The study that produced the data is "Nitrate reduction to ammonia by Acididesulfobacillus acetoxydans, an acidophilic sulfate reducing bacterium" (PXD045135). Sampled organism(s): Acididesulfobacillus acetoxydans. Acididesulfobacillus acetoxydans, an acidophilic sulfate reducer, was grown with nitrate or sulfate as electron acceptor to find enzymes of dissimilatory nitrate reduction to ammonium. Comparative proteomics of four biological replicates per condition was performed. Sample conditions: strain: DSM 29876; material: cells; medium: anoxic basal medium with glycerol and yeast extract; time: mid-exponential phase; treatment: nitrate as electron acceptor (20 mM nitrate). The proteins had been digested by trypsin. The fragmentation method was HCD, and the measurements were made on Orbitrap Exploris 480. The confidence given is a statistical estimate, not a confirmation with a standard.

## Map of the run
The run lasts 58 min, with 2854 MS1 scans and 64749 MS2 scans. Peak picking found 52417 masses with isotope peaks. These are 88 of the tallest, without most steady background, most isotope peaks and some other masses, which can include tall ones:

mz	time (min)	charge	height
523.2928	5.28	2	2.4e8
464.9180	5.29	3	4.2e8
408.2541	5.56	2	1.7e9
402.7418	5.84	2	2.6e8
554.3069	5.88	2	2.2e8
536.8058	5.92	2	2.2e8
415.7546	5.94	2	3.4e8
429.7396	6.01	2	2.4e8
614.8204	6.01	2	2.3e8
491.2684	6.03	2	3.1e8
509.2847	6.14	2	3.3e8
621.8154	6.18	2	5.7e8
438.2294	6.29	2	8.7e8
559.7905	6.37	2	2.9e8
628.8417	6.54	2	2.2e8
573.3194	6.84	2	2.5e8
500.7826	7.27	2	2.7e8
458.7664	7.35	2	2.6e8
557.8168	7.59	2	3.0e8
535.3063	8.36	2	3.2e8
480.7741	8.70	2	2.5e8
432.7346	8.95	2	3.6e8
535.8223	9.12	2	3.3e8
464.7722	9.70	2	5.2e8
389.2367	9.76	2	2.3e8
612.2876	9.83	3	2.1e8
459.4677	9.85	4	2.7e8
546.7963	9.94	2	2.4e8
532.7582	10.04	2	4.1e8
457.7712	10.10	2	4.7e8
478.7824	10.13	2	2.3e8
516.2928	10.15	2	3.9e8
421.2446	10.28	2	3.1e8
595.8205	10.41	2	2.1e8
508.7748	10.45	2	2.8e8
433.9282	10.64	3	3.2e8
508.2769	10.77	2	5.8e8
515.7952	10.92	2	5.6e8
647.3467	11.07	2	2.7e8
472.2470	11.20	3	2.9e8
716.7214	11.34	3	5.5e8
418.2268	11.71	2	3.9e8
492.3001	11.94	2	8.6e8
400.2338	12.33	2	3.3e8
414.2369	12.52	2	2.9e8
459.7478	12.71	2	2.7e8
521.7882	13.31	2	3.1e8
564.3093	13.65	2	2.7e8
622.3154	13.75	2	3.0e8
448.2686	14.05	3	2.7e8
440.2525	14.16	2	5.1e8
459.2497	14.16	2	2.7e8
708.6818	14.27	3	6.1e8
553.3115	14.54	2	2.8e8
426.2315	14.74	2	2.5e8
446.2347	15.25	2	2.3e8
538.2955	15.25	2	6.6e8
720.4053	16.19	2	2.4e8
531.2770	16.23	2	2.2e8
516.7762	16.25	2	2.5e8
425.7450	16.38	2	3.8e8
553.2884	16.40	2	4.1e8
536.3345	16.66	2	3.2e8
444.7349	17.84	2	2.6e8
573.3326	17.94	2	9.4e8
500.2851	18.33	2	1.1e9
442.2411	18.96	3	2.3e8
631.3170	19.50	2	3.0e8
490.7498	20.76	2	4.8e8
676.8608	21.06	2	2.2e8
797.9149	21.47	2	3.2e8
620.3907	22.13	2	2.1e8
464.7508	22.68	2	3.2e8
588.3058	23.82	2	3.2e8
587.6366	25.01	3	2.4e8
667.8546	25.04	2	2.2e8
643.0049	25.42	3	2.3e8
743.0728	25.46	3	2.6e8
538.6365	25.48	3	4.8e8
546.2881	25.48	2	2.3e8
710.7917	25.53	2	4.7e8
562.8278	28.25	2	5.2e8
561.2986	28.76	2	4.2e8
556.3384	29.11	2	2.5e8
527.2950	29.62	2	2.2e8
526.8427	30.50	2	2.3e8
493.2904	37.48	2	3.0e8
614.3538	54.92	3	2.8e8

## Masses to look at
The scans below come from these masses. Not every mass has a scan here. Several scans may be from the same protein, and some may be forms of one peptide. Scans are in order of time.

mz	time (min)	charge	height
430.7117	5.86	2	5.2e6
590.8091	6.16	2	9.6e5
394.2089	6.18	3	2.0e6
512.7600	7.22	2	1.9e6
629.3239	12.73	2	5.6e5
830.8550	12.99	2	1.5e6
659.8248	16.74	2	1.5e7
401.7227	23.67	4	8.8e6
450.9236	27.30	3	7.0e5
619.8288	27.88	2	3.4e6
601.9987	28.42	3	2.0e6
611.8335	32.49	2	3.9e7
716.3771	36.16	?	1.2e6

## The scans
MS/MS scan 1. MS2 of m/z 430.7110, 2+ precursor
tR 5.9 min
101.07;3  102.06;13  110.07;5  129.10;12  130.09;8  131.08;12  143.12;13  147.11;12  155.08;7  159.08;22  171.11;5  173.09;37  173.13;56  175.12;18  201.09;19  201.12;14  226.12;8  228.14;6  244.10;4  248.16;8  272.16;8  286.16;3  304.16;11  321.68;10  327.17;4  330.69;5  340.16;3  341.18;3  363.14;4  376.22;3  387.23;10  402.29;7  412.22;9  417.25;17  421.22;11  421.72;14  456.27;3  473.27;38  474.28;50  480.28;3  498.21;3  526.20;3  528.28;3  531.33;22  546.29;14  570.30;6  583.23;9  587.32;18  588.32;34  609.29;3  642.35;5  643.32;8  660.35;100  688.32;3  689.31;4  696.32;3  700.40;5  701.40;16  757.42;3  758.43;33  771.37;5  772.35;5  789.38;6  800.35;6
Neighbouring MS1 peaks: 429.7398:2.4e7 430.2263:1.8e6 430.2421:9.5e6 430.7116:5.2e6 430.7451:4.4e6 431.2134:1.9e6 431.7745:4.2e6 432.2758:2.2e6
Top candidate: AENEIER
Assignment confidence: confident
Source protein: NADH oxidase (DEACI_0915, A0A8S0VW01)
Explained peaks: 175.12: y1, 304.16: y2, 417.25: y3, 546.29: y4, 789.38: y6, 201.09: b2, 286.16: y2-H2O, 528.28: y4-H2O, 771.37: y6-H2O, 772.35: y6-NH3, 173.09: a2, 102.06: Imm-E
Probable second peptide in the scan: TGLNPQTK/2 at m/z 429.74, with 147.11: y1, 159.08: b2, 248.16: y2, 272.16: b3, 376.22: y3, 473.27: y4, 587.32: y5, 700.40: y6, 757.42: y7

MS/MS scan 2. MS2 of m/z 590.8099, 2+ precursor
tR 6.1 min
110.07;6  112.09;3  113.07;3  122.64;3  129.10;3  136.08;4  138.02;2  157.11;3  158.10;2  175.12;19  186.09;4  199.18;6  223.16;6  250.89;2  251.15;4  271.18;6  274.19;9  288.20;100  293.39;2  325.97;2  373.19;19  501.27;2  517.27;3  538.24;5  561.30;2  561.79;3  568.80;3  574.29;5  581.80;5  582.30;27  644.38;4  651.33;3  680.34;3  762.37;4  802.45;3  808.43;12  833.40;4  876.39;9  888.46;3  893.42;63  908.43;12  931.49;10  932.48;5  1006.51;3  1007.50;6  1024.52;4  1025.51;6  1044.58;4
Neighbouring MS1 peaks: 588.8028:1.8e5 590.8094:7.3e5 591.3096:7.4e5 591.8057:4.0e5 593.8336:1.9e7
Top candidate: RTDKYGGDLR
Assignment confidence: confident
Source protein: NADH oxidase (DEACI_0915, A0A8S0VW01)
Explained peaks: 175.12: y1, 288.20: y2, 517.27: y5, 680.34: y6, 808.43: y7, 1024.52: y9, 373.19: b3, 501.27: b4, 893.42: b8, 1006.51: b9, 157.11: y1-H2O, 158.10: y1-NH3, 271.18: y2-NH3, 1007.50: y9-NH3, 876.39: b8-NH3, 581.80: p-H2O^2+, 582.30: p-NH3^2+, 112.09: Imm-R-NH3, 136.08: Imm-Y

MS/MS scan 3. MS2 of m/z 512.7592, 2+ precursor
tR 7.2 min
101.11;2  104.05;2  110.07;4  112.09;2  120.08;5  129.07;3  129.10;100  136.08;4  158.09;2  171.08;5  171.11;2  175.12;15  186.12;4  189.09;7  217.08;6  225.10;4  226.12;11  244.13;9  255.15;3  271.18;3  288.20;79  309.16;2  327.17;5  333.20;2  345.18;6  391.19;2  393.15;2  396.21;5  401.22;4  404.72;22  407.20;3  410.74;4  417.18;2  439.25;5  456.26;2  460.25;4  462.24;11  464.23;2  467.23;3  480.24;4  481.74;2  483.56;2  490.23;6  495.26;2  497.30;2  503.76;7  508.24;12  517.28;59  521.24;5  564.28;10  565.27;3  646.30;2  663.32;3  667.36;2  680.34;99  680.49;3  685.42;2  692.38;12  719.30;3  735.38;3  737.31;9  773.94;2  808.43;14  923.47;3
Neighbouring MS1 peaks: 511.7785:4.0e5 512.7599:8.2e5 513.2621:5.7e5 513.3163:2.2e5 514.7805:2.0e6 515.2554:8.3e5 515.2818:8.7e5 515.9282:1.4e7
Against scan 2, the neutral mass is about 156.10 Da lighter. The peaks in common include scan 2's y1, y2, y5, y6 and y7. Shifted by that mass: scan 2's b3 to 217.08 (b2 here), b4 to 345.18 (b3 here), b8 to 737.31 (b7 here).
Top candidate: TDKYGGDLR
Assignment confidence: confident
Source protein: NADH oxidase (DEACI_0915, A0A8S0VW01)
Explained peaks: 175.12: y1, 288.20: y2, 460.25: y4, 517.28: y5, 680.34: y6, 808.43: y7, 404.72: y7^2+, 923.47: y8, 462.24: y8^2+, 217.08: b2, 345.18: b3, 508.24: b4, 737.31: b7, 158.09: y1-NH3, 271.18: y2-NH3, 663.32: y6-NH3, 396.21: y7-NH3^2+, 327.17: b3-H2O, 490.23: b4-H2O, 719.30: b7-H2O, 417.18: b8-NH3^2+, 189.09: a2, 480.24: a4, 503.76: p-H2O^2+, 244.13: DK internal, 407.20: DKY internal, 101.11: Imm-K, 112.09: Imm-R-NH3, 136.08: Imm-Y

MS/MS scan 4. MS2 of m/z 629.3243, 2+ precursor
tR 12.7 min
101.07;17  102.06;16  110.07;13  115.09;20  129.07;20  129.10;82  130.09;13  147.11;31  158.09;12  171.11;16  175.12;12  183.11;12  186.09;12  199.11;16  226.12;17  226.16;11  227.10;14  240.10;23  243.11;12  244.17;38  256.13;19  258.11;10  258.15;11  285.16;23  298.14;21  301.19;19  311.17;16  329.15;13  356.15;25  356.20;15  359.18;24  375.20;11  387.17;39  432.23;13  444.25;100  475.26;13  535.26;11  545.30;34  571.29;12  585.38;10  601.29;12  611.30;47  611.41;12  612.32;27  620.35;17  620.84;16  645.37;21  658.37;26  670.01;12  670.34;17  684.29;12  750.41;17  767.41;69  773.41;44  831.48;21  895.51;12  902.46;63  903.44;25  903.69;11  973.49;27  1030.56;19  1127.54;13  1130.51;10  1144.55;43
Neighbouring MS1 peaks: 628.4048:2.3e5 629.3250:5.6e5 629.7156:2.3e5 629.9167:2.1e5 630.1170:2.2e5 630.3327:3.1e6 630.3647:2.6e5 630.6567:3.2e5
Top candidate: IGNAEDLTPAEK
Assignment confidence: confident
Source protein: 2Fe-2S ferredoxin-type iron-sulfur binding domain protein (DEACI_1433, A0A8S0X4H8)
Explained peaks: 147.11: y1, 444.25: y4, 545.30: y5, 658.37: y6, 773.41: y7, 902.46: y8, 973.49: y9, 1144.55: y11, 171.11: b2, 285.16: b3, 356.20: b4, 129.10: y1-H2O, 130.09: y1-NH3, 258.15: y2-H2O, 535.26: y10-H2O^2+, 1127.54: y11-NH3, 243.11: GNA internal, 298.14: PAE internal, 102.06: Imm-E
Probable second peptide in the scan: EQAPEEPQNLSTNRDEAEPLKPVHTGEK/5 at m/z 629.51, with 258.11: b2, 329.15: b3, 684.29: b6, 767.41: y7, 895.51: y8

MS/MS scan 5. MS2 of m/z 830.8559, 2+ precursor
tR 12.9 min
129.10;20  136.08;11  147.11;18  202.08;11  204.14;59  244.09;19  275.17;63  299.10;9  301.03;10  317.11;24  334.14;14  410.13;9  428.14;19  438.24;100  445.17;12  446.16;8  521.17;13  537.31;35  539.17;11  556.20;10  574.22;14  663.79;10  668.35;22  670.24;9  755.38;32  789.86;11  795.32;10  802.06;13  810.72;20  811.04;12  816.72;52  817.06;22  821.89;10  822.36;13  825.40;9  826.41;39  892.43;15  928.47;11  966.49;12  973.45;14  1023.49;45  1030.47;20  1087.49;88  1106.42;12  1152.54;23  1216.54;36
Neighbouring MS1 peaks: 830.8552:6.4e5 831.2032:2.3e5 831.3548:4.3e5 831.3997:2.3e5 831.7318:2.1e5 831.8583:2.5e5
Top candidate: GGSDQEGGM[+15.9949]ASMVYAGK
Assignment confidence: confident
Source protein: M20/DapE protein YgeY (DEACI_0290, A0A8S0W5B2)
Explained peaks: 147.11: y1, 204.14: y2, 275.17: y3, 438.24: y4, 537.31: y5, 668.35: y6, 755.38: y7, 826.41: y8, 973.45: y9, 1030.47: y10, 1087.49: y11, 1216.54: y12, 202.08: b3, 317.11: b4, 445.17: b5, 574.22: b6, 129.10: y1-H2O, 1023.49: y11-CH4SO, 1152.54: y12-CH4SO, 299.10: b4-H2O, 428.14: b5-NH3, 556.20: b6-H2O, 670.24: b8-H2O, 244.09: DQ internal, 136.08: Imm-Y

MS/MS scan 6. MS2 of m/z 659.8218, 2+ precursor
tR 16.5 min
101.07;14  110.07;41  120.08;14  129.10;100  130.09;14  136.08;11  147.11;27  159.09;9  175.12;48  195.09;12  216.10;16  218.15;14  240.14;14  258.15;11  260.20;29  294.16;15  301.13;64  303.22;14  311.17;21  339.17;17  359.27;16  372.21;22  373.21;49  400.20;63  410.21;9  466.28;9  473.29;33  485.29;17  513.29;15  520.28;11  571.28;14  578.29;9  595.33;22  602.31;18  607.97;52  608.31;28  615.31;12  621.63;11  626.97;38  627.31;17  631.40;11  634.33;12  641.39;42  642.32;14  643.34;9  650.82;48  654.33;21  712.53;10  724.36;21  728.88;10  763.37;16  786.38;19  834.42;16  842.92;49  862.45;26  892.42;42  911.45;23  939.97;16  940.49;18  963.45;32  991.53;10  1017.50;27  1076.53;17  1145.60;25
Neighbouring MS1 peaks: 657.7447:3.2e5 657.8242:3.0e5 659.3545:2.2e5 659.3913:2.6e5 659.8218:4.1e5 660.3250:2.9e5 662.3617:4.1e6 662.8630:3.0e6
Top candidate: QGGLAEENFPEK
Assignment confidence: confident
Source protein: NADH oxidase (DEACI_0915, A0A8S0VW01)
Explained peaks: 147.11: y1, 373.21: y3, 520.28: y4, 634.33: y5, 763.37: y6, 892.42: y7, 963.45: y8, 1076.53: y9, 129.10: y1-H2O, 130.09: y1-NH3, 258.15: y2-H2O, 339.17: b4-NH3, 410.21: b5-NH3, 101.07: a1, 650.82: p-H2O^2+, 120.08: Imm-F

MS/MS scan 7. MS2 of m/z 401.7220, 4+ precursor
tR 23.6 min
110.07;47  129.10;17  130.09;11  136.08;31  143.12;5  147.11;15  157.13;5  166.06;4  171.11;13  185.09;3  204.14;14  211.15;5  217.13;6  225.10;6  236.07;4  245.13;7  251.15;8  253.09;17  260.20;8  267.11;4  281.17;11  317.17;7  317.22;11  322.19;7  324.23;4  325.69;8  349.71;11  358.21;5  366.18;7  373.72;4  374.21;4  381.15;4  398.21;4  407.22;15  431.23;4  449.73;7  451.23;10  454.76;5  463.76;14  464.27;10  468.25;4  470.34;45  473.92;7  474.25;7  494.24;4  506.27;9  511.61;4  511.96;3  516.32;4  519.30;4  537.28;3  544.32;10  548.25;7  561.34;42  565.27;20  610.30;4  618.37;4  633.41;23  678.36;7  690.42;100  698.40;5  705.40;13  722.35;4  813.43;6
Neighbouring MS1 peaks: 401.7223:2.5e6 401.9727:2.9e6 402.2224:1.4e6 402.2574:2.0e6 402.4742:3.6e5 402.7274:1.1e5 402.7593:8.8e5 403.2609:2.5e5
Top candidate: ALHENLLDHPFLGK
Assignment confidence: confident
Source protein: M20/DapE protein YgeY (DEACI_0290, A0A8S0W5B2)
Explained peaks: 147.11: y1, 204.14: y2, 317.22: y3, 561.34: y5, 281.17: y5^2+, 698.40: y6, 349.71: y6^2+, 813.43: y7, 407.22: y7^2+, 463.76: y8^2+, 473.92: y12^3+, 511.61: y13^3+, 322.19: b3, 451.23: b4, 565.27: b5, 678.36: b6, 129.10: y1-H2O, 130.09: y1-NH3, 544.32: y5-NH3, 398.21: y7-H2O^2+, 454.76: y8-H2O^2+, 548.25: b5-NH3, 157.13: a2, 537.28: a5, 358.21: PFL internal, 366.18: LDH internal, 381.15: HEN internal, 494.24: LHEN internal, 110.07: Imm-H, 474.25: y12^3+ isotope

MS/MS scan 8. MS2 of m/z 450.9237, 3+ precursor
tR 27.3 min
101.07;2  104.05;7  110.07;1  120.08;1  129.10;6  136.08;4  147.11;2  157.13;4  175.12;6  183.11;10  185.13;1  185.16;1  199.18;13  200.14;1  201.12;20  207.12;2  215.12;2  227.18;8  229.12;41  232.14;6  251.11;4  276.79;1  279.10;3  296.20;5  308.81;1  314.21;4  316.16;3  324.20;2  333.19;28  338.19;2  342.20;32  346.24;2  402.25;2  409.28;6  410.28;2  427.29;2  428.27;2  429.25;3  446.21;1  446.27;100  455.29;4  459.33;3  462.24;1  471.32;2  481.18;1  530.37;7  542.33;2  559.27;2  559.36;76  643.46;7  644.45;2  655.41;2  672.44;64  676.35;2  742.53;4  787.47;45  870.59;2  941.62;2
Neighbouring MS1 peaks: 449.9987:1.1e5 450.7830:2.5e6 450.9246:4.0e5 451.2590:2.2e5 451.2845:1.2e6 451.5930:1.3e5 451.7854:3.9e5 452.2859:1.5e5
Top candidate: MDYAQVLALAKK
Assignment confidence: fairly confident
Source protein: M20/DapE protein YgeY (DEACI_0290, A0A8S0W5B2)
Explained peaks: 147.11: y1, 346.24: y3, 459.33: y4, 530.37: y5, 643.46: y6, 742.53: y7, 870.59: y8, 941.62: y9, 471.32: y9^2+, 481.18: b4, 129.10: y1-H2O, 101.07: Imm-Q, 104.05: Imm-M, 136.08: Imm-Y
Probable second peptide in the scan: LDLLLTGR/2 at m/z 450.78, with 175.12: y1, 229.12: b2, 232.14: y2, 333.19: y3, 342.20: b3, 446.27: y4, 455.29: b4, 559.36: y5, 672.44: y6, 787.47: y7

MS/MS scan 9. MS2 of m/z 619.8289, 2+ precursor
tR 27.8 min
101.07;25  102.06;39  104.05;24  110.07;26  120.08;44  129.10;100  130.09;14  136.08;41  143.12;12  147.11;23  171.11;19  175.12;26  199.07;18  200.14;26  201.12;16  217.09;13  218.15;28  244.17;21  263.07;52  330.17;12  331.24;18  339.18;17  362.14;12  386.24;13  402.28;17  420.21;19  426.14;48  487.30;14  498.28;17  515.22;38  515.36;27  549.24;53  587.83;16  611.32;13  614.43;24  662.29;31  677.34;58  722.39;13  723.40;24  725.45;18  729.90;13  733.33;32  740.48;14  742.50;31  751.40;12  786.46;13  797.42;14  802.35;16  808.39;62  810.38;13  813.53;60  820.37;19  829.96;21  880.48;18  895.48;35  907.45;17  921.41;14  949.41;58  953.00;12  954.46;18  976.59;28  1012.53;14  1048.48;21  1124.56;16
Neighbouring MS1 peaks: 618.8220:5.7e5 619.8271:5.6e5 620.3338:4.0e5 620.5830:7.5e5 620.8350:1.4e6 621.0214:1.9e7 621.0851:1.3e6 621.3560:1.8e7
Top candidate: M[+15.9949]DYAQVLALAK
Assignment confidence: confident
Source protein: M20/DapE protein YgeY (DEACI_0290, A0A8S0W5B2)
Explained peaks: 147.11: y1, 218.15: y2, 331.24: y3, 402.28: y4, 515.36: y5, 614.43: y6, 742.50: y7, 813.53: y8, 976.59: y9, 263.07: b2, 426.14: b3, 129.10: y1-H2O, 130.09: y1-NH3, 200.14: y2-H2O, 201.12: y2-NH3, 725.45: y7-NH3, 199.07: b2-CH4SO, 362.14: b3-CH4SO, 820.37: b7-NH3, 587.83: p-CH4SO^2+, 611.32: p-NH3^2+, 101.07: Imm-Q, 104.05: Imm-M, 136.08: Imm-Y
Probable second peptide in the scan: RQDDFASEVMKEMNR/3 at m/z 619.29, with 175.12: y1, 420.21: y3, 662.29: b5, 677.34: y5, 733.33: b6, 808.39: y6, 907.45: y7, 949.41: b8, 1048.48: b9

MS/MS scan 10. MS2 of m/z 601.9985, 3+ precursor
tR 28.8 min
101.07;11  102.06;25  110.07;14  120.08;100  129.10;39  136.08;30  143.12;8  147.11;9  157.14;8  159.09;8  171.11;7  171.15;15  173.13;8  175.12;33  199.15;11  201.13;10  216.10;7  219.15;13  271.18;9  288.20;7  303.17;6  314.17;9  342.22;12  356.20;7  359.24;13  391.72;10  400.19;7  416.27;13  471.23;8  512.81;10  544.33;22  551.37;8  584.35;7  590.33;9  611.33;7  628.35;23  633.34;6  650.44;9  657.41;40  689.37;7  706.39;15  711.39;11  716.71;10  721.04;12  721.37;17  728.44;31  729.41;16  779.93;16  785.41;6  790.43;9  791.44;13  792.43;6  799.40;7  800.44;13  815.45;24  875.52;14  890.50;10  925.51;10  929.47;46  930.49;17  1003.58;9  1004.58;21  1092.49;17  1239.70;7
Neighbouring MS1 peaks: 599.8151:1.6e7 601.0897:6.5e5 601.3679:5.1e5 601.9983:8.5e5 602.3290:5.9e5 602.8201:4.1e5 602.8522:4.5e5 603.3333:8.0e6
Top candidate: RLTAGETAEFALQQIR
Assignment confidence: confident
Source protein: M20/DapE protein YgeY (DEACI_0290, A0A8S0W5B2)
Explained peaks: 175.12: y1, 288.20: y2, 416.27: y3, 544.33: y4, 657.41: y5, 728.44: y6, 875.52: y7, 1004.58: y8, 628.35: b6, 800.44: b8, 929.47: b9, 815.45: b15^2+, 271.18: y2-NH3, 611.33: b6-NH3, 711.39: b7-H2O, 356.20: b7-H2O^2+, 391.72: b8-H2O^2+, 101.07: Imm-Q, 102.06: Imm-E, 120.08: Imm-F

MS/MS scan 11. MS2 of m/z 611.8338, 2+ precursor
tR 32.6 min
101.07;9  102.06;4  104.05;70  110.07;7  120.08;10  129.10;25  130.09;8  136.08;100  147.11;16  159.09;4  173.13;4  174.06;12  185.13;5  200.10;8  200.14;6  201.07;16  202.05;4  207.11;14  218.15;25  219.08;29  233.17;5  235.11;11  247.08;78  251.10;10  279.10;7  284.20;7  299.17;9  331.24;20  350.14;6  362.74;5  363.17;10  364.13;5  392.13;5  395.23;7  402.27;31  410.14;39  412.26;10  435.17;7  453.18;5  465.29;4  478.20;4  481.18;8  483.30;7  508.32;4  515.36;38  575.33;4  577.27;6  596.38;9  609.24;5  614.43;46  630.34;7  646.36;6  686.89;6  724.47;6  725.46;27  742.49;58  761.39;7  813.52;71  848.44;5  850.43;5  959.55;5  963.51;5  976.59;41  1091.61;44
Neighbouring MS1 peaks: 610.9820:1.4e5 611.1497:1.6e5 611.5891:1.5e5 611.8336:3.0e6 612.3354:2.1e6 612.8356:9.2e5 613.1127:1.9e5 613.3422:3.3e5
Compared with scan 9, the neutral mass is about 15.99 Da lighter. The peaks in common include that scan's y2, y3, y4, y5, y6, y7, y8 and y9. Moved by the same mass: scan 9's b2 to 247.08, b3 to 410.14.
Top candidate: MDYAQVLALAK
Assignment confidence: confident
Source protein: M20/DapE protein YgeY (DEACI_0290, A0A8S0W5B2)
Explained peaks: 147.11: y1, 218.15: y2, 331.24: y3, 402.27: y4, 515.36: y5, 614.43: y6, 742.49: y7, 813.52: y8, 976.59: y9, 1091.61: y10, 247.08: b2, 410.14: b3, 481.18: b4, 609.24: b5, 129.10: y1-H2O, 130.09: y1-NH3, 200.14: y2-H2O, 725.46: y7-NH3, 392.13: b3-H2O, 219.08: a2, 453.18: a4, 185.13: LA internal, 200.10: AQ internal, 207.11: YA-CO internal, 235.11: YA internal, 251.10: DY-CO internal, 279.10: DY internal, 284.20: VLA internal, 299.17: AQV internal, 350.14: DYA internal, 363.17: YAQ internal, 412.26: AQVL internal, 478.20: DYAQ internal, 101.07: Imm-Q, 104.05: Imm-M, 136.08: Imm-Y

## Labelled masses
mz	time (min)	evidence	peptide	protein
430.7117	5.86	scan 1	AENEIER	NADH oxidase (A0A8S0VW01)
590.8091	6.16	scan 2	RTDKYGGDLR	NADH oxidase (A0A8S0VW01)
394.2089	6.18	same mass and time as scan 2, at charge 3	RTDKYGGDLR	NADH oxidase (A0A8S0VW01)
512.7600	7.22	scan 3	TDKYGGDLR	NADH oxidase (A0A8S0VW01)
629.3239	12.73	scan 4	IGNAEDLTPAEK	2Fe-2S ferredoxin-type iron-sulfur binding domain protein (A0A8S0X4H8)
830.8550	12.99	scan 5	GGSDQEGGM[+15.9949]ASMVYAGK	M20/DapE protein YgeY (A0A8S0W5B2)
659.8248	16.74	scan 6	QGGLAEENFPEK	NADH oxidase (A0A8S0VW01)
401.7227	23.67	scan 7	ALHENLLDHPFLGK	M20/DapE protein YgeY (A0A8S0W5B2)
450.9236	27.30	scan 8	MDYAQVLALAKK	M20/DapE protein YgeY (A0A8S0W5B2)
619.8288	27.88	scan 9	M[+15.9949]DYAQVLALAK	M20/DapE protein YgeY (A0A8S0W5B2)
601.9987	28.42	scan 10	RLTAGETAEFALQQIR	M20/DapE protein YgeY (A0A8S0W5B2)
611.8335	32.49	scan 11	MDYAQVLALAK	M20/DapE protein YgeY (A0A8S0W5B2)
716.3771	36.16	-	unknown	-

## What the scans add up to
- Scans 1, 2, 3 and 6: 4 peptides of NADH oxidase (DEACI_0915, A0A8S0VW01). These scans cover residues 62-68, 191-200 and 238-249 of its 665 residues.
- Scans 5, 7, 8, 9, 10 and 11: 5 peptides of M20/DapE protein YgeY (DEACI_0290, A0A8S0W5B2). These scans cover residues 1-12, 107-123, 219-232 and 261-276 of its 414 residues.